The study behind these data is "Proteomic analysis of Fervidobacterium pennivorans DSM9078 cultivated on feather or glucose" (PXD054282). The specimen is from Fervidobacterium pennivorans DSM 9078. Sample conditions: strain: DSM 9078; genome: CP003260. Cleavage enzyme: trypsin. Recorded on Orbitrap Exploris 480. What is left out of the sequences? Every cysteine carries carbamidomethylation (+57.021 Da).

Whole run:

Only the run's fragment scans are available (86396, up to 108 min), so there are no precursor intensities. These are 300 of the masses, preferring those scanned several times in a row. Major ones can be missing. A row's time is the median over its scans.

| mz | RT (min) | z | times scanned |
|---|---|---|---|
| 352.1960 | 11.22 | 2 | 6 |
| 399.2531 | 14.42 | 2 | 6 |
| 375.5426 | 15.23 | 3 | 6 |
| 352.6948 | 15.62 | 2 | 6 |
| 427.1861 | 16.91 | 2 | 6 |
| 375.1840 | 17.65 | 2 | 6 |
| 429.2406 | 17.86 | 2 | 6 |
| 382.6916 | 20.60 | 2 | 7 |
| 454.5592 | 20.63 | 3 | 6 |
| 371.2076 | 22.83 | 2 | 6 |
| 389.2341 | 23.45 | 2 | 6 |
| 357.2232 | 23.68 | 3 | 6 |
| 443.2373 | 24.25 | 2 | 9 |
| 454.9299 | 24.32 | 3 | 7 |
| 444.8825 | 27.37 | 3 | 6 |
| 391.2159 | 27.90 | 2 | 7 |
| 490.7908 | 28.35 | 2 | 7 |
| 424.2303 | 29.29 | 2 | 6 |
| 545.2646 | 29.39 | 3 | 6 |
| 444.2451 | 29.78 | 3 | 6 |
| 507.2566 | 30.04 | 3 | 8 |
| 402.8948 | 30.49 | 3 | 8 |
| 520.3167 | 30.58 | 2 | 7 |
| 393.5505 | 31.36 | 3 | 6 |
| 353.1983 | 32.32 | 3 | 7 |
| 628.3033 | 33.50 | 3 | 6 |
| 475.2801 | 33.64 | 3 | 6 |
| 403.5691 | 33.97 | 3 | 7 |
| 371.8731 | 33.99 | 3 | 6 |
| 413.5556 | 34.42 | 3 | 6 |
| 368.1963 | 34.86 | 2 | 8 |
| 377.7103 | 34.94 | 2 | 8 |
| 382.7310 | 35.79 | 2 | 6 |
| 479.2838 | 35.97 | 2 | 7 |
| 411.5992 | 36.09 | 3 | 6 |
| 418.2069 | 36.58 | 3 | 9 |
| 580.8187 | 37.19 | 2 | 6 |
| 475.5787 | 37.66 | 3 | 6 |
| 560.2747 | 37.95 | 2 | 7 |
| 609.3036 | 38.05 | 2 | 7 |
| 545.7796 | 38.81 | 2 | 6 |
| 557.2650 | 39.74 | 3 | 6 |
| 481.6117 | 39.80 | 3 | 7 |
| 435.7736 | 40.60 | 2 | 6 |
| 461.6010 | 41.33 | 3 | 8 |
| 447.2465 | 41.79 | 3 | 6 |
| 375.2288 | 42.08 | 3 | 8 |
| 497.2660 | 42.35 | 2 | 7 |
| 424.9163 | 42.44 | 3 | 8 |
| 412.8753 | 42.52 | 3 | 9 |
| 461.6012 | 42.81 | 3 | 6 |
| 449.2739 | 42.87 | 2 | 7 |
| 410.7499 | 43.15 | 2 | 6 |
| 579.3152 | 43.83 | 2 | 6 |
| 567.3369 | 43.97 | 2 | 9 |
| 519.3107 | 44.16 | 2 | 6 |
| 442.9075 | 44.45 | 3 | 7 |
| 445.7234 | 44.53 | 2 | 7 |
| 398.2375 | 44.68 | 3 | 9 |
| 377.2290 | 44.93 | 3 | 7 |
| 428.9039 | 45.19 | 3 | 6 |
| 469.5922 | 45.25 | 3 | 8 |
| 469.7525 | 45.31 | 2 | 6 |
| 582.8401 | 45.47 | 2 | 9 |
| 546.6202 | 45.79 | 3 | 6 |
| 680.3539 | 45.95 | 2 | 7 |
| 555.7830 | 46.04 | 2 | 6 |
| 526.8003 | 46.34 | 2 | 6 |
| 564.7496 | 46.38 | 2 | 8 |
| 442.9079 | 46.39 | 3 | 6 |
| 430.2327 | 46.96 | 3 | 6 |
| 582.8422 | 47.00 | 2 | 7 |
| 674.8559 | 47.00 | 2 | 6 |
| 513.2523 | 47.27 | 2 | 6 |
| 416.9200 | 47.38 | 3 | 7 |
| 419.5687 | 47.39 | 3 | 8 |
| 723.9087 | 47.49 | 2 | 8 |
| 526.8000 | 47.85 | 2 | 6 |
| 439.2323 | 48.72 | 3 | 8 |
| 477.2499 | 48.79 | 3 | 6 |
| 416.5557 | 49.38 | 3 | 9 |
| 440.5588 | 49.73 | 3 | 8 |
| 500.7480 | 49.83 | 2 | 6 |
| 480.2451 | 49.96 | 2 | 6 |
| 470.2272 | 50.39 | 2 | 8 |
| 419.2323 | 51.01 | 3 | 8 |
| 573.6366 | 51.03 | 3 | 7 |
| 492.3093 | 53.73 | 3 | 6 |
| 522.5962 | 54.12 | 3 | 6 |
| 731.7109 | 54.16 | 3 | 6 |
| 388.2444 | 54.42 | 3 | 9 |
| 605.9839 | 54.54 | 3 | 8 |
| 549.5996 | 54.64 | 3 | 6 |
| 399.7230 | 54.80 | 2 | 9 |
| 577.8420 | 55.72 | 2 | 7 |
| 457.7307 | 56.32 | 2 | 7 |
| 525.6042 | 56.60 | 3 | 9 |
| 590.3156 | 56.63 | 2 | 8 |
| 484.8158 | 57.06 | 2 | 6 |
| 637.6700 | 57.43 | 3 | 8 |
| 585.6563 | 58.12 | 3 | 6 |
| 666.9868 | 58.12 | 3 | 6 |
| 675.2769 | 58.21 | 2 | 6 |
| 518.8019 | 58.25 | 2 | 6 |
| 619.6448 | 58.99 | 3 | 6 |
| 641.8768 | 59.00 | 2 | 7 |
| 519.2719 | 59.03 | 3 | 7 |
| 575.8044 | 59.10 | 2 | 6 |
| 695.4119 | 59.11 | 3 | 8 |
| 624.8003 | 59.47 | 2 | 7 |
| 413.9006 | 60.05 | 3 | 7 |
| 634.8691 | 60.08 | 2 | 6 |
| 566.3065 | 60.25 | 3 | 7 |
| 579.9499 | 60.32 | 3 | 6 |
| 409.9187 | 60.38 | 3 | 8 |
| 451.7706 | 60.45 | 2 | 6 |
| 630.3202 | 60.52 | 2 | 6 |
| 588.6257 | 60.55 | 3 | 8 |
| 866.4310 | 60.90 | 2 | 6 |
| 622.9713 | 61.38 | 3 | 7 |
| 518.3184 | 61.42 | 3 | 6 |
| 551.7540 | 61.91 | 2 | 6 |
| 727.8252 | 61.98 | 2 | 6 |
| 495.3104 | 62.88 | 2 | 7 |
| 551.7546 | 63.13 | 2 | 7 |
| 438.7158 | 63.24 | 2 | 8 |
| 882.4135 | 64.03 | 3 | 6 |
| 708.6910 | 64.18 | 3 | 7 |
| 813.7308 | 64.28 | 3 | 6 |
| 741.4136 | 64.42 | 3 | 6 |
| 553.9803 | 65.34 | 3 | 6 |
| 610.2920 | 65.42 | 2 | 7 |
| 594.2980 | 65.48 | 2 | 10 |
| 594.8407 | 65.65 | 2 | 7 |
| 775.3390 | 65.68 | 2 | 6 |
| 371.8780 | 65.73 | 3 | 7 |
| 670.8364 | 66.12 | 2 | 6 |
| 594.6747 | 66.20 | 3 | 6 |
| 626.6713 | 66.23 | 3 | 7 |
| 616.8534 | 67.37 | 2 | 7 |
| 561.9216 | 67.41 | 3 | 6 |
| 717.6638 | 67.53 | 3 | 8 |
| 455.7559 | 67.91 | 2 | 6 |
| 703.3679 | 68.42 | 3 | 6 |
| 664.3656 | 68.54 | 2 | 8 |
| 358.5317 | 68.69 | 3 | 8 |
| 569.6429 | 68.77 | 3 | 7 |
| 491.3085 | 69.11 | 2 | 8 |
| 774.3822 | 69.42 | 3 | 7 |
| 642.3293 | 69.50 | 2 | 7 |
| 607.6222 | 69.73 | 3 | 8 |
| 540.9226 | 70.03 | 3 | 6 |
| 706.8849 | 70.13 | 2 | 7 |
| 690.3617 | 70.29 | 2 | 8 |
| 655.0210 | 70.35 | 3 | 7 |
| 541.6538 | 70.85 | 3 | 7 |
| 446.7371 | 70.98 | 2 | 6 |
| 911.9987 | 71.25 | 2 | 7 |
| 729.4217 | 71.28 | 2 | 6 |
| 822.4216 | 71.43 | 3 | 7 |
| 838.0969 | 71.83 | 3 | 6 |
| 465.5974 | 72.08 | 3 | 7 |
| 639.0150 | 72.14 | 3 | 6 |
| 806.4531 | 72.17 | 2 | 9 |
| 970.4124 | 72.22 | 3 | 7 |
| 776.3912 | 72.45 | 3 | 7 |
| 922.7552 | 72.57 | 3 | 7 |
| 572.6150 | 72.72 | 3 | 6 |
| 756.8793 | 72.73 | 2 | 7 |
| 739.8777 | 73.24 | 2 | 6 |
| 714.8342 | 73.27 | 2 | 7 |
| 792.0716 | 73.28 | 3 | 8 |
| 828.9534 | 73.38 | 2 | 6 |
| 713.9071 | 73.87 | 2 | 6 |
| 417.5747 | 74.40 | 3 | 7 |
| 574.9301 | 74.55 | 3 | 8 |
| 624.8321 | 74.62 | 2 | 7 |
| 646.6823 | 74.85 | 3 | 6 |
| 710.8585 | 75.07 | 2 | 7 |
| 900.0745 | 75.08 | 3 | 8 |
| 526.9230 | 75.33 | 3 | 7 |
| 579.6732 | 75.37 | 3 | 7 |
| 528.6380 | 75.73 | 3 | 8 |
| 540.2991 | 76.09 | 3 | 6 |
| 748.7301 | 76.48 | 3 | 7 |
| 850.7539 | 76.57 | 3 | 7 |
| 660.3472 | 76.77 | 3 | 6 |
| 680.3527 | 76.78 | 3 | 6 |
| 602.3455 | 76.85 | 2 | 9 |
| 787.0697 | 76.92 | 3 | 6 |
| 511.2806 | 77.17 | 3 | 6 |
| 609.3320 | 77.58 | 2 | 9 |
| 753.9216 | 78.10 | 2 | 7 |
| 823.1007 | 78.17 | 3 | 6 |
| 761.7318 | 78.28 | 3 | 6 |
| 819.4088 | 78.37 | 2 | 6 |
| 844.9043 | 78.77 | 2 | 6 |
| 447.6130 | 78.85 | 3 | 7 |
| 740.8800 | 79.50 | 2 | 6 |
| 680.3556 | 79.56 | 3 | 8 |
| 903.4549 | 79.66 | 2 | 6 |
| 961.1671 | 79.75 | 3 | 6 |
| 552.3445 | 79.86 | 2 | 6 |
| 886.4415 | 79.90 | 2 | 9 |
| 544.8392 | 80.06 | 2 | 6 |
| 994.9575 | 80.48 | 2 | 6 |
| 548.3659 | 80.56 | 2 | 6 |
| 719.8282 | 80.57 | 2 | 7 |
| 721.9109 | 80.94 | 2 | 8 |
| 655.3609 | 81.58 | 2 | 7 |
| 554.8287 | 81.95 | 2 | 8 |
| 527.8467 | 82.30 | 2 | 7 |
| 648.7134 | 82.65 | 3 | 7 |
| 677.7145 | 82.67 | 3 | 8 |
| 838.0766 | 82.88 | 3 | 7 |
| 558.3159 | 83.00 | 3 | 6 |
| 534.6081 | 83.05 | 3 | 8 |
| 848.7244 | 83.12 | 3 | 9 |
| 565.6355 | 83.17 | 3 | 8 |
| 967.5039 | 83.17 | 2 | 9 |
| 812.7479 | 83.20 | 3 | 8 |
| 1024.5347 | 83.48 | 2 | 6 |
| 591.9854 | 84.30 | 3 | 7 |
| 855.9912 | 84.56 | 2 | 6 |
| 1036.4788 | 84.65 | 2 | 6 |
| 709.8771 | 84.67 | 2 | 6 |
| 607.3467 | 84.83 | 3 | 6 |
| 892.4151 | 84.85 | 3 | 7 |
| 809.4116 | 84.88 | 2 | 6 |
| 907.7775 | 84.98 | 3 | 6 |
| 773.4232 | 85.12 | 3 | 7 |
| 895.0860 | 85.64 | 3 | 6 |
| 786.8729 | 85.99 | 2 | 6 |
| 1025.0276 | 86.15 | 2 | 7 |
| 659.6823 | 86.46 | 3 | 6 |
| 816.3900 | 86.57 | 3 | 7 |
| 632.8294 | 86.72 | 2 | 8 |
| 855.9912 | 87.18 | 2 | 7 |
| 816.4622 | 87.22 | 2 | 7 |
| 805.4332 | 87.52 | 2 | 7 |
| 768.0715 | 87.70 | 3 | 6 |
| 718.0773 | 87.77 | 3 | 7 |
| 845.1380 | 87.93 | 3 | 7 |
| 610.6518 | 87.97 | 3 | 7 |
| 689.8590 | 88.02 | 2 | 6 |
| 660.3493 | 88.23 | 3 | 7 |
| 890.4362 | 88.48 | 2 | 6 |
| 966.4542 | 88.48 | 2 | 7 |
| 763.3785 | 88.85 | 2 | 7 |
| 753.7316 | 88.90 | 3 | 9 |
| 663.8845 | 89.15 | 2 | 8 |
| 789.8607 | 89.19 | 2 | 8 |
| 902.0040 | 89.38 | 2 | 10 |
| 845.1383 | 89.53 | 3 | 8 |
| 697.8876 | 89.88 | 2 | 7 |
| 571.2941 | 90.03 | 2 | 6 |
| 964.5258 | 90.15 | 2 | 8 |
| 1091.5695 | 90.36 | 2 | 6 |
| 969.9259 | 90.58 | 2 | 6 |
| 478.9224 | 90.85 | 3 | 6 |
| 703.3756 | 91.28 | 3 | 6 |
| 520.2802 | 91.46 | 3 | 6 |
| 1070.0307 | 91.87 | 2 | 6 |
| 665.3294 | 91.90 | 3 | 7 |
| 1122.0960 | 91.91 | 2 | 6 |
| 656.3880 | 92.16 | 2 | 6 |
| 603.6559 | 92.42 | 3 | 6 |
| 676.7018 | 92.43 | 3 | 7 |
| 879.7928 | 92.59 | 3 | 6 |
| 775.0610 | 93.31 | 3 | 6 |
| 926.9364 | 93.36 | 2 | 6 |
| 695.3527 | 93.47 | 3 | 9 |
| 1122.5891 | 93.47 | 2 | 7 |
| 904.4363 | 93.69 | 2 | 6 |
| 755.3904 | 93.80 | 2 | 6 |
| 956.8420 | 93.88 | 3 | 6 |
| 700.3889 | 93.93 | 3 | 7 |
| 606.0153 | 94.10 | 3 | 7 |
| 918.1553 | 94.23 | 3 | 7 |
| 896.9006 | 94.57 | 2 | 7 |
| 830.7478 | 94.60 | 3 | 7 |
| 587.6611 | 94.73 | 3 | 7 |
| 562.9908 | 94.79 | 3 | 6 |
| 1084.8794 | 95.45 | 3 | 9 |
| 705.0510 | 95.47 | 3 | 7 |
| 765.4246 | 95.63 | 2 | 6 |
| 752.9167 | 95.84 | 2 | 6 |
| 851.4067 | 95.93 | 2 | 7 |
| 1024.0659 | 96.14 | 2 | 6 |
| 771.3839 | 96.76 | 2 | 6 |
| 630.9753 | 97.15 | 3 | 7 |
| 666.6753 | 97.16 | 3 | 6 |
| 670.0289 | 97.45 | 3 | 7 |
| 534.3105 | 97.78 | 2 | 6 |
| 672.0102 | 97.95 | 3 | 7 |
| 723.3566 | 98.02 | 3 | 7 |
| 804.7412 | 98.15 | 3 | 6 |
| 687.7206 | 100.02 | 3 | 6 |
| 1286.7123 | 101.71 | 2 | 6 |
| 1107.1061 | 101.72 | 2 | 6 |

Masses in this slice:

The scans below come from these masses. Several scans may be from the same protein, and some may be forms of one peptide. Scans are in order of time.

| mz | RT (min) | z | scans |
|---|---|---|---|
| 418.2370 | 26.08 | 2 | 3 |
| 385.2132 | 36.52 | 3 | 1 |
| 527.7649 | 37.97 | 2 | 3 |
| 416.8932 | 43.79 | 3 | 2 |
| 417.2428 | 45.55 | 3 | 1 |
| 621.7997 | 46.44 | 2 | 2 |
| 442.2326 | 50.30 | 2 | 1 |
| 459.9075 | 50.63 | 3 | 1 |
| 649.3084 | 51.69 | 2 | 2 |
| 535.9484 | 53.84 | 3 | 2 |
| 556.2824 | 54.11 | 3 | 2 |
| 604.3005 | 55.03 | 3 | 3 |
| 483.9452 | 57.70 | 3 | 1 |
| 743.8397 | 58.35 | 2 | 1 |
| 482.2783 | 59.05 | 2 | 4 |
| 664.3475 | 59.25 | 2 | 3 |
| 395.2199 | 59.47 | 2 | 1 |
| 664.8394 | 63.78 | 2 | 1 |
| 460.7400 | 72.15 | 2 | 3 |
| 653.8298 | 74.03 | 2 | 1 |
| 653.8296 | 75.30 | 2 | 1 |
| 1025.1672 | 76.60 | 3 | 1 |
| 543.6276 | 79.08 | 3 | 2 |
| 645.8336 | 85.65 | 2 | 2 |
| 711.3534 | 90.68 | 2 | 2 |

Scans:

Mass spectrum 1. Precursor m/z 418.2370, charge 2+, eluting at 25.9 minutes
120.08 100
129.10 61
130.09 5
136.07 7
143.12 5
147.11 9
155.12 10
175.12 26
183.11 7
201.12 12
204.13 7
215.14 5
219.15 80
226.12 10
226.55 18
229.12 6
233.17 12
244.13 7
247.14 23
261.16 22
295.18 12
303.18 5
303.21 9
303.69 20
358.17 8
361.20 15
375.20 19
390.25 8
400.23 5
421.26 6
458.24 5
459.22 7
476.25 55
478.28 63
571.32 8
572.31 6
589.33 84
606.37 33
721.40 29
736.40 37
Peptide call: VFITNGGK
Certainty: very strong
Source protein: Acyl-CoA dehydrogenase (Ferpe_1160, H9UCL6)
Annotation: 147.11 y1 | 204.13 y2 | 261.16 y3 | 375.20 y4 | 476.25 y5 | 589.33 y6 | 736.40 y7 | 247.14 b2 | 129.10 y1-H2O | 130.09 y1-NH3 | 244.13 y3-NH3 | 358.17 y4-NH3 | 458.24 y5-H2O | 459.22 y5-NH3 | 571.32 y6-H2O | 219.15 a2 | 215.14 IT internal | 120.08 F immonium

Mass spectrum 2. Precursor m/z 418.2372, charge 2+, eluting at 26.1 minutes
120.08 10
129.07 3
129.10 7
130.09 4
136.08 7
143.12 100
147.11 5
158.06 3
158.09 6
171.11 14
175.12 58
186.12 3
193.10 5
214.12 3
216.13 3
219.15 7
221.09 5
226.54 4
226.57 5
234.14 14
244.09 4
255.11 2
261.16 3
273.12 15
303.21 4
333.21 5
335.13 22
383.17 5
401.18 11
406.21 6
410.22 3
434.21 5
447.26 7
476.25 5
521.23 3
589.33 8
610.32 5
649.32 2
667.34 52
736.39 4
Same precursor as scan 1 and at about the same time. Recurring here: that scan's y1, y3, y5, y6 and y7.
Peptide call: VFITNGGK
Certainty: strong
Source protein: Acyl-CoA dehydrogenase (Ferpe_1160, H9UCL6)
Annotation: 147.11 y1 | 261.16 y3 | 476.25 y5 | 589.33 y6 | 736.39 y7 | 129.10 y1-H2O | 130.09 y1-NH3 | 186.12 y2-H2O | 219.15 a2 | 120.08 F immonium

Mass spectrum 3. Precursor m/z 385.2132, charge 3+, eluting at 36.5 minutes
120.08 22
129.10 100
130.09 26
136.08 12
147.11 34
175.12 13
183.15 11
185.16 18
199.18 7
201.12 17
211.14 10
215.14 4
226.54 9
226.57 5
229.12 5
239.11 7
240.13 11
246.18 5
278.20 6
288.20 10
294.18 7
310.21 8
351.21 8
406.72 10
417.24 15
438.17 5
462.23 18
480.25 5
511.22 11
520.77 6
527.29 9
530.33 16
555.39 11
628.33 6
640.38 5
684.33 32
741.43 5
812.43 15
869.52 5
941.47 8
Peptide call: IVEKGFEGFK
Certainty: very strong
Source protein: Acyl-CoA dehydrogenase (Ferpe_1160, H9UCL6)
Annotation: 147.11 y1 | 294.18 y2 | 351.21 y3 | 480.25 y4 | 684.33 y6 | 812.43 y7 | 406.72 y7^2 | 941.47 y8 | 520.77 y9^2 | 129.10 y1-H2O | 130.09 y1-NH3 | 462.23 y4-H2O | 185.16 a2 | 120.08 F immonium

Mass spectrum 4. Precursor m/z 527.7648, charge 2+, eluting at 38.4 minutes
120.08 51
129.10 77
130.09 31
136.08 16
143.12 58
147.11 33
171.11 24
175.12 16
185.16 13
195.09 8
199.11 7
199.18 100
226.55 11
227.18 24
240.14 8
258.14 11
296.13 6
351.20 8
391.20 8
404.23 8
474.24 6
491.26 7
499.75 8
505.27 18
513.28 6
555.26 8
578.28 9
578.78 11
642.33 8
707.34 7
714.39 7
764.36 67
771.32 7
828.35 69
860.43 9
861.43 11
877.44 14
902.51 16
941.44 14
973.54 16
Peptide call: LLGSEGM(+15.99)GFK
Certainty: very strong
Source protein: Acyl-CoA dehydrogenase (Ferpe_1160, H9UCL6)
Annotation: 147.11 y1 | 351.20 y3 | 555.26 y5 | 771.32 y7 | 828.35 y8 | 941.44 y9 | 227.18 b2 | 129.10 y1-H2O | 130.09 y1-NH3 | 491.26 y5-CH4SO | 707.34 y7-CH4SO | 764.36 y8-CH4SO | 877.44 y9-CH4SO | 199.18 a2 | 143.12 LG-CO internal | 171.11 LG internal | 240.14 LGS-H2O internal | 258.14 LGS internal | 120.08 F immonium

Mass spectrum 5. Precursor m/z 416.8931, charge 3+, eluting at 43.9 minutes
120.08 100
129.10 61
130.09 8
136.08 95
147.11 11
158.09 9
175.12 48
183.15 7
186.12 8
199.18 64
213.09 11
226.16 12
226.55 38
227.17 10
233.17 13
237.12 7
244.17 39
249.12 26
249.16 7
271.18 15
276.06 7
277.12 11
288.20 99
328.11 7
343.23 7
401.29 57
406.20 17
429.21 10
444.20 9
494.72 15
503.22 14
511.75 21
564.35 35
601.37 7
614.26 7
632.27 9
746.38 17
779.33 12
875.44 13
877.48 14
Peptide call: LIFEDCKVPK
Certainty: very strong
Source protein: Acyl-CoA dehydrogenase (Ferpe_1160, H9UCL6)
Annotation: 147.11 y1 | 244.17 y2 | 343.23 y3 | 746.38 y6 | 875.44 y7 | 511.75 y8^2 | 227.17 b2 | 129.10 y1-H2O | 130.09 y1-NH3 | 226.16 y2-H2O | 429.21 y7-H2O^2 | 199.18 a2 | 503.22 DCKV internal | 120.08 F immonium

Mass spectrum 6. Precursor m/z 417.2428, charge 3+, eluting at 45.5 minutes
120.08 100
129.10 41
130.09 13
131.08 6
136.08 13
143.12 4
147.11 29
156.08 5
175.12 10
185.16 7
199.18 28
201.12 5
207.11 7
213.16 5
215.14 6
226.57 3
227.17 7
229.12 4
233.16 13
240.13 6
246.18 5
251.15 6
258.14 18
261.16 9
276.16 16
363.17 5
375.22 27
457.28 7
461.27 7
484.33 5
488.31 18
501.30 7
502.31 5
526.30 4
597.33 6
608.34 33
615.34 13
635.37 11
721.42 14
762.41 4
Peptide call: GTKGISAFIVEK
Certainty: very strong
Source protein: Acyl-CoA dehydrogenase (Ferpe_1160, H9UCL6)
Annotation: 147.11 y1 | 276.16 y2 | 375.22 y3 | 488.31 y4 | 635.37 y5 | 457.28 b5 | 762.41 b8 | 129.10 y1-H2O | 130.09 y1-NH3 | 258.14 y2-H2O | 526.30 b6-H2O | 597.33 b7-H2O | 131.08 a2 | 185.16 IV-CO internal | 201.12 IS internal | 213.16 IV internal | 233.16 FI-CO internal | 261.16 FI internal | 120.08 F immonium

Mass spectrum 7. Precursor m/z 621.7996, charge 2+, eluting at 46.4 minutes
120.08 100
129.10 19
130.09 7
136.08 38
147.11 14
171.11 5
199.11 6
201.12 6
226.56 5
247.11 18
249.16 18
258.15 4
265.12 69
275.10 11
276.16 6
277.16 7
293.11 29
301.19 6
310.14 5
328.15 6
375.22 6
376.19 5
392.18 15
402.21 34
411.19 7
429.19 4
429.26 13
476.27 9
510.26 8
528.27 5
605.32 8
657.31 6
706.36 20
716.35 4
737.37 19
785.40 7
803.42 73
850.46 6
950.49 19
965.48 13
Peptide call: EYFPTETVEK
Certainty: very strong
Source protein: Acyl-CoA dehydrogenase (Ferpe_1160, H9UCL6)
Annotation: 147.11 y1 | 276.16 y2 | 375.22 y3 | 476.27 y4 | 605.32 y5 | 706.36 y6 | 803.42 y7 | 402.21 y7^2 | 950.49 y8 | 293.11 b2 | 129.10 y1-H2O | 130.09 y1-NH3 | 258.15 y2-H2O | 785.40 y7-H2O | 275.10 b2-H2O | 265.12 a2 | 171.11 PT-CO internal | 199.11 PT internal | 201.12 TV internal | 310.14 PTE-H2O internal | 328.15 PTE internal | 528.27 PTETV internal | 657.31 PTETVE internal | 120.08 F immonium | 136.08 Y immonium

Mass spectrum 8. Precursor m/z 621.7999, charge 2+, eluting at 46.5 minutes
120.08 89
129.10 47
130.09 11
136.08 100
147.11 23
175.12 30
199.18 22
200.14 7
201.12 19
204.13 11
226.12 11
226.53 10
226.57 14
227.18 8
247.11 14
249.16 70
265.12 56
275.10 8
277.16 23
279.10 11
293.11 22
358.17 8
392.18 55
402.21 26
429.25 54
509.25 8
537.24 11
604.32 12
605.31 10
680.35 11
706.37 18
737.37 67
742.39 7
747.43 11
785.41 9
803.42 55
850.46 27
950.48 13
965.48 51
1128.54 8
Same precursor as scan 7 and at about the same time. Recurring here: that scan's b2, y1, y5, y6, y7, y7^2 and y8.
Peptide call: EYFPTETVEK
Certainty: very strong
Source protein: Acyl-CoA dehydrogenase (Ferpe_1160, H9UCL6)
Annotation: 147.11 y1 | 605.31 y5 | 706.37 y6 | 803.42 y7 | 402.21 y7^2 | 950.48 y8 | 293.11 b2 | 537.24 b4 | 129.10 y1-H2O | 130.09 y1-NH3 | 785.41 y7-H2O | 275.10 b2-H2O | 265.12 a2 | 201.12 TV internal | 120.08 F immonium | 136.08 Y immonium

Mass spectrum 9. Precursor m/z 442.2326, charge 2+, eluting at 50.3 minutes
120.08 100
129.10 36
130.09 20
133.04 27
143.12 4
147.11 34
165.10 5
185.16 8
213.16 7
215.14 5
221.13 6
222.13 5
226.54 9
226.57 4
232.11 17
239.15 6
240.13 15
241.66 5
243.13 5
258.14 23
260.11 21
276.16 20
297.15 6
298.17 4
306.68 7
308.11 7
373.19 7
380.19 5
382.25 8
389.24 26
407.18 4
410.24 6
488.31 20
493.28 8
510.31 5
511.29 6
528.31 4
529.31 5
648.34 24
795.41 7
Peptide call: MDYLLTK
Certainty: weak
Source protein: Acyl-CoA dehydrogenase (Ferpe_1160, H9UCL6), if the peptide is right
Annotation: 147.11 y1 | 129.10 y1-H2O | 130.09 y1-NH3
Probably co-isolated: QKGLTFCVLEK/3 at m/z 441.58, with 276.16 y2 | 389.24 y3 | 488.31 y4 | 528.31 b5 | 648.34 y5 | 795.41 y6

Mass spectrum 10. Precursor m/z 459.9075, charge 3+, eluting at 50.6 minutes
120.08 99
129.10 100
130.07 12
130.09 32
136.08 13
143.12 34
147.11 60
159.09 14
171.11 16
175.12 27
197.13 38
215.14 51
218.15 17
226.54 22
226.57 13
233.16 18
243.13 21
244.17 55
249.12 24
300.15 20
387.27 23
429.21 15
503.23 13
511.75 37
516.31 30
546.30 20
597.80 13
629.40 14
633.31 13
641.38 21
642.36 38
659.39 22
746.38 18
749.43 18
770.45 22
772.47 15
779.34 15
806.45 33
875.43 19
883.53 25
Relative to scan 5, the neutral mass is about 129.04 Da heavier. Shared peaks include scan 5's y1, y2, y7 and y8^2.
Peptide call: ELIFEDCKVPK
Certainty: very strong
Source protein: Acyl-CoA dehydrogenase (Ferpe_1160, H9UCL6)
Annotation: 147.11 y1 | 244.17 y2 | 875.43 y7 | 511.75 y8^2 | 243.13 b2 | 129.10 y1-H2O | 130.09 y1-NH3 | 429.21 y7-H2O^2 | 215.14 a2 | 503.23 DCKV internal | 120.08 F immonium

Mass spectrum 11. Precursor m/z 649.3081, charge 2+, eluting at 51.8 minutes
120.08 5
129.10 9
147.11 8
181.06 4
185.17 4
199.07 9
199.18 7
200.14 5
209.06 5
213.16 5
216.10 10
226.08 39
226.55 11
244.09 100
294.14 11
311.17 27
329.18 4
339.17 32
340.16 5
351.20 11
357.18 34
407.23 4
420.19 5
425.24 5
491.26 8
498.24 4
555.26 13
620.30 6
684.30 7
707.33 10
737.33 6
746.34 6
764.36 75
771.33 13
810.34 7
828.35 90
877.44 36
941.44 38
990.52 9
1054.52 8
Compared with scan 4, the neutral mass is about 243.09 Da heavier. Recurring here: scan 4's y1, y3, y5, y7, y8 and y9.
Peptide call: ENLLGSEGM(+15.99)GFK
Certainty: very strong
Source protein: Acyl-CoA dehydrogenase (Ferpe_1160, H9UCL6)
Annotation: 147.11 y1 | 351.20 y3 | 498.24 y4 | 555.26 y5 | 684.30 y6 | 771.33 y7 | 828.35 y8 | 941.44 y9 | 1054.52 y10 | 244.09 b2 | 357.18 b3 | 129.10 y1-H2O | 491.26 y5-CH4SO | 620.30 y6-CH4SO | 707.33 y7-CH4SO | 764.36 y8-CH4SO | 810.34 y8-H2O | 877.44 y9-CH4SO | 990.52 y10-CH4SO | 226.08 b2-H2O | 339.17 b3-H2O | 216.10 a2 | 329.18 a3 | 120.08 F immonium

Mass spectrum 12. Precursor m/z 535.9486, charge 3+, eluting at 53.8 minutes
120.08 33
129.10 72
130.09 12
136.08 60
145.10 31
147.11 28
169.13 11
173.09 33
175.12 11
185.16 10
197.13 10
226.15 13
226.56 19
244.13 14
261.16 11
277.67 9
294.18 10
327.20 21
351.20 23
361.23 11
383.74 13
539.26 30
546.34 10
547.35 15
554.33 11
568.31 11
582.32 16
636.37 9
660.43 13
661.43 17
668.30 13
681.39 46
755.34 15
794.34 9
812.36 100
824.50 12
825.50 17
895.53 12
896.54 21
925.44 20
Peptide call: VPKENLLGSEGMGFK
Certainty: very strong
Source protein: Acyl-CoA dehydrogenase (Ferpe_1160, H9UCL6)
Annotation: 147.11 y1 | 294.18 y2 | 351.20 y3 | 539.26 y5 | 668.30 y6 | 755.34 y7 | 812.36 y8 | 925.44 y9 | 197.13 b2 | 568.31 b5 | 681.39 b6 | 129.10 y1-H2O | 130.09 y1-NH3 | 169.13 a2 | 226.15 PK internal | 582.32 PKENL internal | 120.08 F immonium

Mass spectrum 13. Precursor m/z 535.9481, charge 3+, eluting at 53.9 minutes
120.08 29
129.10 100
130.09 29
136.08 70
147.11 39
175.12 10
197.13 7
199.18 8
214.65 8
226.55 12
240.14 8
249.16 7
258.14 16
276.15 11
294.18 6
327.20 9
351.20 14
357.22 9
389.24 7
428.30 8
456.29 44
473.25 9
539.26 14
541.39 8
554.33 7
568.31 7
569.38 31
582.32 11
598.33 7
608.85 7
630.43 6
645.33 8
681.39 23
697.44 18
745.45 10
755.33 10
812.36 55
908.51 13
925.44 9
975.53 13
Same precursor as scan 12 and at about the same time. The peaks in common include scan 12's b6, y1, y2, y3, y5, y7, y8 and y9.
Peptide call: VPKENLLGSEGMGFK
Certainty: very strong
Source protein: Acyl-CoA dehydrogenase (Ferpe_1160, H9UCL6)
Annotation: 147.11 y1 | 294.18 y2 | 351.20 y3 | 539.26 y5 | 755.33 y7 | 812.36 y8 | 925.44 y9 | 197.13 b2 | 568.31 b5 | 681.39 b6 | 129.10 y1-H2O | 130.09 y1-NH3 | 240.14 LGS-H2O internal | 258.14 LGS internal | 582.32 PKENL internal | 120.08 F immonium
Probably co-isolated: SRLVIQYDKLLEK/3 at m/z 535.65, with 276.15 y2 | 357.22 b3 | 389.24 y3 | 456.29 b4 | 569.38 b5 | 697.44 b6 | 745.45 y6 | 908.51 y7 | 975.53 b8

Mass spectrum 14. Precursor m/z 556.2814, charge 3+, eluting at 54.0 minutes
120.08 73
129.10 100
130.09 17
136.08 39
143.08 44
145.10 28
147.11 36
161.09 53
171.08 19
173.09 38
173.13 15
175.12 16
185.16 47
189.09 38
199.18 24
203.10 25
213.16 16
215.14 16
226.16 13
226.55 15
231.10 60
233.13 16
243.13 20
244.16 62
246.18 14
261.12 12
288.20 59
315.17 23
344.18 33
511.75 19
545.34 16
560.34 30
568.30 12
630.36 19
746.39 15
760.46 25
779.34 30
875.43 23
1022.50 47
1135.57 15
Against scan 10, the neutral mass is about 289.12 Da heavier. The peaks in common include scan 10's y1, y2, y7 and y8^2.
Peptide call: STTELIFEDCKVPK
Certainty: very strong
Source protein: Acyl-CoA dehydrogenase (Ferpe_1160, H9UCL6)
Annotation: 147.11 y1 | 244.16 y2 | 746.39 y6 | 875.43 y7 | 1022.50 y8 | 511.75 y8^2 | 1135.57 y9 | 568.30 y9^2 | 189.09 b2 | 129.10 y1-H2O | 130.09 y1-NH3 | 226.16 y2-H2O | 171.08 b2-H2O | 161.09 a2 | 344.18 TEL internal | 120.08 F immonium

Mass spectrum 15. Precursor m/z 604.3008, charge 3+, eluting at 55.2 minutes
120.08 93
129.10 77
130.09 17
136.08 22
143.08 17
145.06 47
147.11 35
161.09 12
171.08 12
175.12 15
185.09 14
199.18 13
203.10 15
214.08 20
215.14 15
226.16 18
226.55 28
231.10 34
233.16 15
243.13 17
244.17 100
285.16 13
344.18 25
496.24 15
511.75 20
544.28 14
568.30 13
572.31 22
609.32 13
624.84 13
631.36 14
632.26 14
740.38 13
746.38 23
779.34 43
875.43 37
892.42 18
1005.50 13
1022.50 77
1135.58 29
Against scan 14, this peptide measures about 144.06 Da heavier. The peaks in common include scan 14's y1, y2, y6, y7, y8, y8^2, y9 and y9^2.
Peptide call: GSSTTELIFEDCKVPK
Certainty: very strong
Source protein: Acyl-CoA dehydrogenase (Ferpe_1160, H9UCL6)
Annotation: 147.11 y1 | 244.17 y2 | 631.36 y5 | 746.38 y6 | 875.43 y7 | 1022.50 y8 | 511.75 y8^2 | 1135.58 y9 | 568.30 y9^2 | 624.84 y10^2 | 145.06 b2 | 129.10 y1-H2O | 130.09 y1-NH3 | 226.16 y2-H2O | 214.08 b3-H2O | 185.09 TT-H2O internal | 203.10 TT internal | 231.10 TE internal | 243.13 EL internal | 344.18 TEL internal | 120.08 F immonium

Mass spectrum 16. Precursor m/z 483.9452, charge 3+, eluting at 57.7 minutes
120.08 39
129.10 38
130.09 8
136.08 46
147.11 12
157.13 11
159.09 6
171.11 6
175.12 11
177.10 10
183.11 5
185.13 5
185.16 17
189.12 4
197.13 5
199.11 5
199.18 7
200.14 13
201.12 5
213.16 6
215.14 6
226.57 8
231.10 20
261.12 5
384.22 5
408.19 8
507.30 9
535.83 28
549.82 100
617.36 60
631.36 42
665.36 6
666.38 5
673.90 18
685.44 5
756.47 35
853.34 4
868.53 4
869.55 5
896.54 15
Peptide call: YLRPLLRGEYLG
Certainty: moderate
Source protein: Acyl-CoA dehydrogenase (Ferpe_1160, H9UCL6), if the peptide is right
Annotation: 189.12 y2 | 756.47 b6 | 549.82 b9^2 | 631.36 b10^2 | 171.11 y2-H2O | 136.08 Y immonium

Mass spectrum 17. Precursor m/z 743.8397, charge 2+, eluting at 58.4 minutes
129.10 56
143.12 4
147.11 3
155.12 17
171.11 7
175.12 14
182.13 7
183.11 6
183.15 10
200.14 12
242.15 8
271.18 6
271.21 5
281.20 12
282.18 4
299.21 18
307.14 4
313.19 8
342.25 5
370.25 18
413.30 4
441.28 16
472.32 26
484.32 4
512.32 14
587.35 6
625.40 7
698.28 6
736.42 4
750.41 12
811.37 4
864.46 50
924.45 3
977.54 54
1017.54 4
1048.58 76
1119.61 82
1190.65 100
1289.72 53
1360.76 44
Compared with scan 15, the neutral mass is about 324.22 Da lighter. The peaks in common include scan 15's y1. Moved by the same mass: scan 15's y5 to 307.14 (y2 here), y8 to 698.28 (y5 here), y9 to 811.37 (y6 here).
Peptide call: GSSTTELIFEDCK
Certainty: strong
Source protein: Acyl-CoA dehydrogenase (Ferpe_1160, H9UCL6)
Annotation: 147.11 y1 | 307.14 y2 | 698.28 y5 | 811.37 y6 | 924.45 y7 | 129.10 y1-H2O

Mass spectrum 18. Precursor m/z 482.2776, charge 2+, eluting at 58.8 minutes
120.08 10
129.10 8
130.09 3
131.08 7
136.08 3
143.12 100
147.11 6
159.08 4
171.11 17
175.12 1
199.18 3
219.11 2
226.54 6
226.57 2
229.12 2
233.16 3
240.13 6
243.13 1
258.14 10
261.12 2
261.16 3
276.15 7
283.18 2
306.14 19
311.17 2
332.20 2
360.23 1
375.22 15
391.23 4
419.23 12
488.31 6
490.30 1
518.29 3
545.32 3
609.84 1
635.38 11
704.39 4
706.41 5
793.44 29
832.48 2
Against scan 6, the neutral mass is about 286.17 Da lighter. Shared peaks include that scan's y1, y2, y3, y4 and y5. Moved by the same mass: scan 6's b5 to 171.11 (b2 here).
Peptide call: GISAFIVEK
Certainty: very strong
Source protein: Acyl-CoA dehydrogenase (Ferpe_1160, H9UCL6)
Annotation: 147.11 y1 | 276.15 y2 | 375.22 y3 | 488.31 y4 | 635.38 y5 | 706.41 y6 | 793.44 y7 | 171.11 b2 | 258.14 b3 | 129.10 y1-H2O | 130.09 y1-NH3 | 240.13 b3-H2O | 311.17 b4-H2O | 143.12 a2 | 131.08 SA-CO internal | 159.08 SA internal | 219.11 AF internal | 229.12 VE internal | 233.16 FI-CO internal | 261.16 FI internal | 306.14 SAF internal | 332.20 AFI internal | 360.23 FIV internal | 419.23 ISAF internal | 120.08 F immonium

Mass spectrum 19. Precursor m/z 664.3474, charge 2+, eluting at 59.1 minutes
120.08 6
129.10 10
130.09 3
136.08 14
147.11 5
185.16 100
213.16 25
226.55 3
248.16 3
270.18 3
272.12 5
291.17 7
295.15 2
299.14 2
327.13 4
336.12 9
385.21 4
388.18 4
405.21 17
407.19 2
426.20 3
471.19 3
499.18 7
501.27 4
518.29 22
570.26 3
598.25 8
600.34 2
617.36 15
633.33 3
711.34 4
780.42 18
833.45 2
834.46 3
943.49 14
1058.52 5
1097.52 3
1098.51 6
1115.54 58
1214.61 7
Peptide call: LVGDYYVLNGSK
Certainty: very strong
Source protein: Acyl-CoA dehydrogenase (Ferpe_1160, H9UCL6)
Annotation: 147.11 y1 | 291.17 y3 | 405.21 y4 | 518.29 y5 | 617.36 y6 | 780.42 y7 | 943.49 y8 | 1058.52 y9 | 1115.54 y10 | 1214.61 y11 | 213.16 b2 | 270.18 b3 | 385.21 b4 | 711.34 b6 | 129.10 y1-H2O | 130.09 y1-NH3 | 388.18 y4-NH3 | 501.27 y5-NH3 | 600.34 y6-NH3 | 1097.52 y10-H2O | 1098.51 y10-NH3 | 185.16 a2 | 272.12 VGD internal | 299.14 YY-CO internal | 327.13 YY internal | 336.12 GDY internal | 426.20 YYV internal | 499.18 GDYY internal | 136.08 Y immonium

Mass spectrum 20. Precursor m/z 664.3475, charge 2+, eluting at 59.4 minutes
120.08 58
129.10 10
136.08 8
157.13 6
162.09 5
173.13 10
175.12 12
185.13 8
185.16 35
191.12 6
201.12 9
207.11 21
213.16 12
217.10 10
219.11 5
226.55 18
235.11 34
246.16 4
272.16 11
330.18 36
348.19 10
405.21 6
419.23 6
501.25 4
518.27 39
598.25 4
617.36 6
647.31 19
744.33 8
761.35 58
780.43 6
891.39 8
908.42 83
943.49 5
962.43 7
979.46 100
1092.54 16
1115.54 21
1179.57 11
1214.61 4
The same precursor as scan 19 and at about the same time. Shared peaks include that scan's b2, y4, y6, y7, y8, y10 and y11.
Peptide call: LVGDYYVLNGSK
Certainty: strong
Source protein: Acyl-CoA dehydrogenase (Ferpe_1160, H9UCL6)
Annotation: 405.21 y4 | 617.36 y6 | 780.43 y7 | 943.49 y8 | 1115.54 y10 | 1214.61 y11 | 213.16 b2 | 129.10 y1-H2O | 185.16 a2 | 136.08 Y immonium
Probably co-isolated: FSIAFNEGNTAR/2 at m/z 663.82, with 175.12 y1 | 235.11 b2 | 246.16 y2 | 348.19 b3 | 419.23 b4 | 518.27 y5 | 647.31 y6 | 761.35 y7 | 908.42 y8 | 979.46 y9 | 1092.54 y10 | 1179.57 y11

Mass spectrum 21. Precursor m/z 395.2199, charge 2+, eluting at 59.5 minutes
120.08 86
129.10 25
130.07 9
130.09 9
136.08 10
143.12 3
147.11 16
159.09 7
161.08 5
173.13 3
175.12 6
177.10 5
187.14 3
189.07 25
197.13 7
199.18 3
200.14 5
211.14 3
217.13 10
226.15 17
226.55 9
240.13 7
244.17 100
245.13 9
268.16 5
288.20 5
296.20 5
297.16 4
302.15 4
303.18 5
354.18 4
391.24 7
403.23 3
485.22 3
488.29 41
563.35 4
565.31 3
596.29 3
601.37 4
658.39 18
Peptide call: MGIPFPK
Certainty: very strong
Source protein: Acyl-CoA dehydrogenase (Ferpe_1160, H9UCL6)
Annotation: 147.11 y1 | 244.17 y2 | 391.24 y3 | 488.29 y4 | 601.37 y5 | 658.39 y6 | 189.07 b2 | 302.15 b3 | 129.10 y1-H2O | 130.09 y1-NH3 | 226.15 y2-H2O | 161.08 a2 | 211.14 IP internal | 217.13 PF-CO internal | 245.13 PF internal | 268.16 GIP internal | 120.08 F immonium

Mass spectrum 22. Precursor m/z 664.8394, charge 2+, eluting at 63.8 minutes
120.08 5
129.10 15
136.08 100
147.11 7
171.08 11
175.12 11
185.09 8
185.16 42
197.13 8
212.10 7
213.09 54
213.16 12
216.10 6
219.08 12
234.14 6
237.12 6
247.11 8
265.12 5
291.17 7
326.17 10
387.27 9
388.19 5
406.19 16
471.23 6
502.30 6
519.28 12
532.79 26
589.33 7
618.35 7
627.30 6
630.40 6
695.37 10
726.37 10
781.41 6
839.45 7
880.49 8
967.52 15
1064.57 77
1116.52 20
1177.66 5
Relative to scan 20, this peptide measures about 0.98 Da heavier. Shared peaks include scan 20's b2. Moved by the same mass: that scan's y4 to 406.19, y6 to 618.35, y7 to 781.41, y10 to 1116.52.
Peptide call: LVGDYYVLN(+0.98)GSK
Certainty: very strong
Source protein: Acyl-CoA dehydrogenase (Ferpe_1160, H9UCL6)
Annotation: 147.11 y1 | 234.14 y2 | 291.17 y3 | 406.19 y4 | 519.28 y5 | 618.35 y6 | 781.41 y7 | 1116.52 y10 | 213.16 b2 | 129.10 y1-H2O | 388.19 y4-H2O | 185.16 a2 | 136.08 Y immonium

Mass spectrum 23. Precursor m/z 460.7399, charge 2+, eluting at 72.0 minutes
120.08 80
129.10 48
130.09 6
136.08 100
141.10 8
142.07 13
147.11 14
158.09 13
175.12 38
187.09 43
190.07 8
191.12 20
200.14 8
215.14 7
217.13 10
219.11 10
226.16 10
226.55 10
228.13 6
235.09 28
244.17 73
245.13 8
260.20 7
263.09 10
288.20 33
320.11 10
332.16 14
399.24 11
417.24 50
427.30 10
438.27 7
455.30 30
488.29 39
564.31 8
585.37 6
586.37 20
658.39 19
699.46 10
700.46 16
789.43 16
Relative to scan 21, this peptide measures about 131.04 Da heavier. Shared peaks include scan 21's y1, y2, y4 and y6. Moved by the same mass: that scan's b2 to 320.11 (b3 here).
Peptide call: MMGIPFPK
Certainty: very strong
Source protein: Acyl-CoA dehydrogenase (Ferpe_1160, H9UCL6)
Annotation: 147.11 y1 | 244.17 y2 | 488.29 y4 | 658.39 y6 | 789.43 y7 | 263.09 b2 | 320.11 b3 | 129.10 y1-H2O | 130.09 y1-NH3 | 226.16 y2-H2O | 235.09 a2 | 120.08 F immonium

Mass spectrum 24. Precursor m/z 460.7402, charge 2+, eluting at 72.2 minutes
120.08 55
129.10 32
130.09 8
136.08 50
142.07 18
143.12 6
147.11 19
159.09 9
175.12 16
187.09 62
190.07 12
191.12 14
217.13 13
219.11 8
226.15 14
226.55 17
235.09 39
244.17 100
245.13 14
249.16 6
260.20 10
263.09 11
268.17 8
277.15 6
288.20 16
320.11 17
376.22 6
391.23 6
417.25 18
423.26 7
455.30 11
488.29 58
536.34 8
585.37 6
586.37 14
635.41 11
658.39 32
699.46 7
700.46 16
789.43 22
The same precursor as scan 23 and at about the same time. Recurring here: that scan's b2, b3, y1, y2, y4, y6 and y7.
Peptide call: MMGIPFPK
Certainty: very strong
Source protein: Acyl-CoA dehydrogenase (Ferpe_1160, H9UCL6)
Annotation: 147.11 y1 | 244.17 y2 | 391.23 y3 | 488.29 y4 | 658.39 y6 | 789.43 y7 | 263.09 b2 | 320.11 b3 | 129.10 y1-H2O | 130.09 y1-NH3 | 226.15 y2-H2O | 235.09 a2 | 217.13 PF-CO internal | 245.13 PF internal | 268.17 GIP internal | 120.08 F immonium

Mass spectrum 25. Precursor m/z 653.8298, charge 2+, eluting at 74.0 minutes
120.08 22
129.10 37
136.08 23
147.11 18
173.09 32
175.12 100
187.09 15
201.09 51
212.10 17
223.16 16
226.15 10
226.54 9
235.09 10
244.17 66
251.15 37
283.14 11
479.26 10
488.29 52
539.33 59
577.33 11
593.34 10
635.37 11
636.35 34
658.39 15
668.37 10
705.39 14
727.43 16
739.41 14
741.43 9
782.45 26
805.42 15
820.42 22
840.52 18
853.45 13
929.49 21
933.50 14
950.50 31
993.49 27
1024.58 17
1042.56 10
Compared with scan 24, this peptide measures about 386.18 Da heavier. Recurring here: that scan's y1, y2, y4 and y6.
Peptide call: AEIGMM(+15.99)GIPFPK
Certainty: strong
Source protein: Acyl-CoA dehydrogenase (Ferpe_1160, H9UCL6)
Annotation: 147.11 y1 | 244.17 y2 | 488.29 y4 | 658.39 y6 | 805.42 y7 | 993.49 y9 | 201.09 b2 | 129.10 y1-H2O | 226.15 y2-H2O | 741.43 y7-CH4SO | 929.49 y9-CH4SO | 173.09 a2 | 120.08 F immonium

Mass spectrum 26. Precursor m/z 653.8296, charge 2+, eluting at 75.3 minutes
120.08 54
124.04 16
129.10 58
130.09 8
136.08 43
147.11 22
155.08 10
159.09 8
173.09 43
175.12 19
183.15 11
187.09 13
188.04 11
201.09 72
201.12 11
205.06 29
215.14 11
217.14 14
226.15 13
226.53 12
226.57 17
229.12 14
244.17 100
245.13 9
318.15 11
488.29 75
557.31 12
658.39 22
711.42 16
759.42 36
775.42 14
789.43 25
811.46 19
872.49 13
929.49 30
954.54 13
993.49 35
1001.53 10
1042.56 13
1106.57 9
The same precursor as scan 25. A modification may sit on another residue here, which would move the fragments between the two sites. Shared peaks include that scan's b2, y1, y2, y4, y6 and y9.
Peptide call: AEIGM(+15.99)MGIPFPK
Certainty: strong
Source protein: Acyl-CoA dehydrogenase (Ferpe_1160, H9UCL6)
Annotation: 147.11 y1 | 244.17 y2 | 488.29 y4 | 658.39 y6 | 789.43 y7 | 993.49 y9 | 1106.57 y10 | 201.09 b2 | 129.10 y1-H2O | 130.09 y1-NH3 | 226.15 y2-H2O | 929.49 y9-CH4SO | 173.09 a2 | 205.06 GM(+15.99) internal | 318.15 IGM(+15.99) internal | 120.08 F immonium

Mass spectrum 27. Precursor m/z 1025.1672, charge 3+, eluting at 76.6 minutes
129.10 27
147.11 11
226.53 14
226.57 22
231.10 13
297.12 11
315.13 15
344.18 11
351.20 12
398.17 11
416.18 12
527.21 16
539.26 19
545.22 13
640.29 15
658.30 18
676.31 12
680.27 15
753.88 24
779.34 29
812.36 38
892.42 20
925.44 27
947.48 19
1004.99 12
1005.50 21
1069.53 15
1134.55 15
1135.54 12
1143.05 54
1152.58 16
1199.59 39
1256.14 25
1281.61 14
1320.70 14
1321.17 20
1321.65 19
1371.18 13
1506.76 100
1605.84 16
Against scan 15, the neutral mass is about 1262.60 Da heavier. The peaks in common include that scan's y1. Moved by the same mass, divided by the ion's charge: scan 15's y2 to 1506.76 (y14 here), y8^2 to 1143.05 (y20^2 here), y9^2 to 1199.59 (y21^2 here), y10^2 to 1256.14 (y22^2 here).
Peptide call: GSSTTELIFEDCKVPKENLLGSEGMGFK
Certainty: very strong
Source protein: Acyl-CoA dehydrogenase (Ferpe_1160, H9UCL6)
Annotation: 147.11 y1 | 351.20 y3 | 539.26 y5 | 812.36 y8 | 925.44 y9 | 1152.58 y11 | 1281.61 y12 | 1506.76 y14 | 753.88 y14^2 | 1605.84 y15 | 947.48 y17^2 | 1004.99 y18^2 | 1069.53 y19^2 | 1143.05 y20^2 | 1199.59 y21^2 | 1256.14 y22^2 | 1371.18 y24^2 | 676.31 b7 | 129.10 y1-H2O | 398.17 y8-NH3^2 | 1134.55 y11-H2O | 1135.54 y11-NH3 | 315.13 b4-H2O | 416.18 b5-H2O | 545.22 b6-H2O | 658.30 b7-H2O | 231.10 TE internal | 344.18 TEL internal

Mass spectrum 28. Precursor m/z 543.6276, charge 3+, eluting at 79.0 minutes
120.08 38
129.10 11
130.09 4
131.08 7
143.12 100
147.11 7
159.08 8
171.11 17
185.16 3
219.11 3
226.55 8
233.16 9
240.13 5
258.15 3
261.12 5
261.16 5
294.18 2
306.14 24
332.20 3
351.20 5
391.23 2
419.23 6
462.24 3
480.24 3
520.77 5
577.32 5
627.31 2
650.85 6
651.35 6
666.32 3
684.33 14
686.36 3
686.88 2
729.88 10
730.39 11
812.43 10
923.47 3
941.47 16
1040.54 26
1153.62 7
Relative to scan 3, the neutral mass is about 475.24 Da heavier. Recurring here: that scan's y1, y2, y3, y4, y6, y7, y8 and y9^2.
Peptide call: GISAFIVEKGFEGFK
Certainty: very strong
Source protein: Acyl-CoA dehydrogenase (Ferpe_1160, H9UCL6)
Annotation: 147.11 y1 | 294.18 y2 | 351.20 y3 | 480.24 y4 | 627.31 y5 | 684.33 y6 | 812.43 y7 | 941.47 y8 | 1040.54 y9 | 520.77 y9^2 | 1153.62 y10 | 577.32 y10^2 | 650.85 y11^2 | 686.36 y12^2 | 729.88 y13^2 | 171.11 b2 | 258.15 b3 | 129.10 y1-H2O | 130.09 y1-NH3 | 462.24 y4-H2O | 666.32 y6-H2O | 923.47 y8-H2O | 240.13 b3-H2O | 143.12 a2 | 131.08 SA-CO internal | 159.08 SA internal | 219.11 AF internal | 233.16 FI-CO internal | 261.16 FI internal | 306.14 SAF internal | 332.20 AFI internal | 419.23 ISAF internal | 120.08 F immonium | 651.35 y11^2 iso1 | 730.39 y13^2 iso1

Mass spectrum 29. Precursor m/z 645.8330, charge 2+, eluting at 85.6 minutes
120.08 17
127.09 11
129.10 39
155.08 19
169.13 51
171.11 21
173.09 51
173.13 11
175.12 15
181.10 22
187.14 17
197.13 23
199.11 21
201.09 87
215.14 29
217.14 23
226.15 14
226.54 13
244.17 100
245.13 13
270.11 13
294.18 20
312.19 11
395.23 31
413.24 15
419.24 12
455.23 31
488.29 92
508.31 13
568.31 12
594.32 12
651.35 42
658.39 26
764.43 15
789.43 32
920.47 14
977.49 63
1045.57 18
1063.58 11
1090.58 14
Compared with scan 26, the neutral mass is about 15.99 Da lighter. Recurring here: that scan's b2, y2, y4, y6 and y7. Shifted by that mass: scan 26's y9 to 977.49, y10 to 1090.58.
Peptide call: AEIGMMGIPFPK
Certainty: very strong
Source protein: Acyl-CoA dehydrogenase (Ferpe_1160, H9UCL6)
Annotation: 244.17 y2 | 488.29 y4 | 658.39 y6 | 789.43 y7 | 920.47 y8 | 977.49 y9 | 1090.58 y10 | 201.09 b2 | 129.10 y1-H2O | 226.15 y2-H2O | 173.09 a2 | 171.11 IG internal | 245.13 PF internal | 120.08 F immonium

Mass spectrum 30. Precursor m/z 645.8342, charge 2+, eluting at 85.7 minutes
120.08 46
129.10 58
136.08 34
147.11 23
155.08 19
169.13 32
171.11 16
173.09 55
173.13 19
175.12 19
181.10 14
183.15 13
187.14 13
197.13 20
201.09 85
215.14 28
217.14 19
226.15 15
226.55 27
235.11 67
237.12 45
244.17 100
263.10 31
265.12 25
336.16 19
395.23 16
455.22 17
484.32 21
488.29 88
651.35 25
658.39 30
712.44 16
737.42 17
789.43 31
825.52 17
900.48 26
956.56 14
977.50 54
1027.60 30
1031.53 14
Same precursor as scan 29 and at about the same time. Recurring here: scan 29's b2, y2, y4, y6, y7 and y9.
Peptide call: AEIGMMGIPFPK
Certainty: very strong
Source protein: Acyl-CoA dehydrogenase (Ferpe_1160, H9UCL6)
Annotation: 147.11 y1 | 244.17 y2 | 488.29 y4 | 658.39 y6 | 789.43 y7 | 977.50 y9 | 201.09 b2 | 129.10 y1-H2O | 226.15 y2-H2O | 173.09 a2 | 171.11 IG internal | 120.08 F immonium

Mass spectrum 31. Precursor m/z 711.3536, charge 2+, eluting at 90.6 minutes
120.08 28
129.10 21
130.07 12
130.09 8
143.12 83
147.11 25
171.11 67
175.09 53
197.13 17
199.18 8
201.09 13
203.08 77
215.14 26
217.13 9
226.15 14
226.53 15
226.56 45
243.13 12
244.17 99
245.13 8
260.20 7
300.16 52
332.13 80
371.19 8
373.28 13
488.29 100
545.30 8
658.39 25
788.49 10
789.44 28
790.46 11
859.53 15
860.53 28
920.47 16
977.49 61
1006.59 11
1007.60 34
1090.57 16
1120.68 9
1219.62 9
Relative to scan 30, this peptide measures about 131.04 Da heavier. Recurring here: that scan's y1, y2, y4, y6 and y9. Moved by the same mass: scan 30's b2 to 332.13 (b3 here), y7 to 920.47 (y8 here).
Peptide call: MAEIGMMGIPFPK
Certainty: very strong
Source protein: Acyl-CoA dehydrogenase (Ferpe_1160, H9UCL6)
Annotation: 147.11 y1 | 244.17 y2 | 488.29 y4 | 658.39 y6 | 920.47 y8 | 977.49 y9 | 1090.57 y10 | 1219.62 y11 | 203.08 b2 | 332.13 b3 | 129.10 y1-H2O | 130.09 y1-NH3 | 226.15 y2-H2O | 175.09 a2 | 201.09 AE internal | 215.14 EI-CO internal | 217.13 PF-CO internal | 243.13 EI internal | 245.13 PF internal | 371.19 AEIG internal | 120.08 F immonium
Probably co-isolated: GIELFATNSILIK/2 at m/z 709.92, with 171.11 b2 | 260.20 y2 | 300.16 b3 | 373.28 y3 | 788.49 y7 | 859.53 y8 | 1006.59 y9

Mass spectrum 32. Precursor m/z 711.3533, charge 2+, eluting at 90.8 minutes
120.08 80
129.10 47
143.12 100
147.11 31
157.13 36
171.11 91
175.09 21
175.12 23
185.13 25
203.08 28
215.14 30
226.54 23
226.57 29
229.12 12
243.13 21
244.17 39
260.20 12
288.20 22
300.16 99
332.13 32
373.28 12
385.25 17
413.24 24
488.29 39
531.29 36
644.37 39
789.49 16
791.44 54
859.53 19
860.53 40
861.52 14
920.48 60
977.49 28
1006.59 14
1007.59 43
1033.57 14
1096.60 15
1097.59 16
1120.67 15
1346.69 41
Same precursor as scan 31 and at about the same time. Recurring here: that scan's b2, b3, y1, y2, y4, y8 and y9.
Peptide call: MAEIGMMGIPFPK
Certainty: very strong
Source protein: Acyl-CoA dehydrogenase (Ferpe_1160, H9UCL6)
Annotation: 147.11 y1 | 244.17 y2 | 488.29 y4 | 920.48 y8 | 977.49 y9 | 203.08 b2 | 332.13 b3 | 129.10 y1-H2O | 175.09 a2 | 120.08 F immonium
Probably co-isolated: GIELFATNSILIK/2 at m/z 709.92, with 171.11 b2 | 260.20 y2 | 300.16 b3 | 373.28 y3 | 413.24 b4 | 859.53 y8 | 1006.59 y9

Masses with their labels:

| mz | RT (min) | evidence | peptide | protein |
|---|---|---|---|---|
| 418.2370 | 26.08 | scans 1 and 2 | VFITNGGK | Acyl-CoA dehydrogenase (H9UCL6) |
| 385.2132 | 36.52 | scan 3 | IVEKGFEGFK | Acyl-CoA dehydrogenase (H9UCL6) |
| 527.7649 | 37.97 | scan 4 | LLGSEGM(+15.99)GFK | Acyl-CoA dehydrogenase (H9UCL6) |
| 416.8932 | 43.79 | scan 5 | LIFEDCKVPK | Acyl-CoA dehydrogenase (H9UCL6) |
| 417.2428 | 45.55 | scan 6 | GTKGISAFIVEK | Acyl-CoA dehydrogenase (H9UCL6) |
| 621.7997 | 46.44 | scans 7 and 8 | EYFPTETVEK | Acyl-CoA dehydrogenase (H9UCL6) |
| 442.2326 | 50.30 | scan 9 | MDYLLTK (uncertain) | Acyl-CoA dehydrogenase (H9UCL6), if the peptide is right |
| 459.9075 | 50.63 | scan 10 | ELIFEDCKVPK | Acyl-CoA dehydrogenase (H9UCL6) |
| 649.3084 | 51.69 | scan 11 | ENLLGSEGM(+15.99)GFK | Acyl-CoA dehydrogenase (H9UCL6) |
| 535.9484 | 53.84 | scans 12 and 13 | VPKENLLGSEGMGFK | Acyl-CoA dehydrogenase (H9UCL6) |
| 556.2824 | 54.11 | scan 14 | STTELIFEDCKVPK | Acyl-CoA dehydrogenase (H9UCL6) |
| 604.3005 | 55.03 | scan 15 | GSSTTELIFEDCKVPK | Acyl-CoA dehydrogenase (H9UCL6) |
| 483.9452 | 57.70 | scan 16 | YLRPLLRGEYLG (uncertain) | Acyl-CoA dehydrogenase (H9UCL6), if the peptide is right |
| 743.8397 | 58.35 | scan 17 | GSSTTELIFEDCK | Acyl-CoA dehydrogenase (H9UCL6) |
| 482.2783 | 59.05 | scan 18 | GISAFIVEK | Acyl-CoA dehydrogenase (H9UCL6) |
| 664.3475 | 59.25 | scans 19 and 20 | LVGDYYVLNGSK | Acyl-CoA dehydrogenase (H9UCL6) |
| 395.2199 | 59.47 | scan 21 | MGIPFPK | Acyl-CoA dehydrogenase (H9UCL6) |
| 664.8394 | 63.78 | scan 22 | LVGDYYVLN(+0.98)GSK | Acyl-CoA dehydrogenase (H9UCL6) |
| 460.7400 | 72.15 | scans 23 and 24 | MMGIPFPK | Acyl-CoA dehydrogenase (H9UCL6) |
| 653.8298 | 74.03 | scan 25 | AEIGMM(+15.99)GIPFPK | Acyl-CoA dehydrogenase (H9UCL6) |
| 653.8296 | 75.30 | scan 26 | AEIGM(+15.99)MGIPFPK | Acyl-CoA dehydrogenase (H9UCL6) |
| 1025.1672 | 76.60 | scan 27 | GSSTTELIFEDCKVPKENLLGSEGMGFK | Acyl-CoA dehydrogenase (H9UCL6) |
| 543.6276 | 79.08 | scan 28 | GISAFIVEKGFEGFK | Acyl-CoA dehydrogenase (H9UCL6) |
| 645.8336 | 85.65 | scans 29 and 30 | AEIGMMGIPFPK | Acyl-CoA dehydrogenase (H9UCL6) |
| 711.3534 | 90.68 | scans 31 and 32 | MAEIGMMGIPFPK | Acyl-CoA dehydrogenase (H9UCL6) |

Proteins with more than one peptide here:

- Scans 1, 2, 3, 4, 5, 6, 7, 8, 10, 11, 12, 13, 14, 15, 17, 18, 19, 20, 21, 22, 23, 24, 25, 26, 27, 28, 29, 30, 31 and 32: 20 peptides of Acyl-CoA dehydrogenase (Ferpe_1160, H9UCL6). These scans cover residues 35-57, 143-162, 177-194 and 206-233 of its 379 residues. Scans 9 and 16 may belong here too.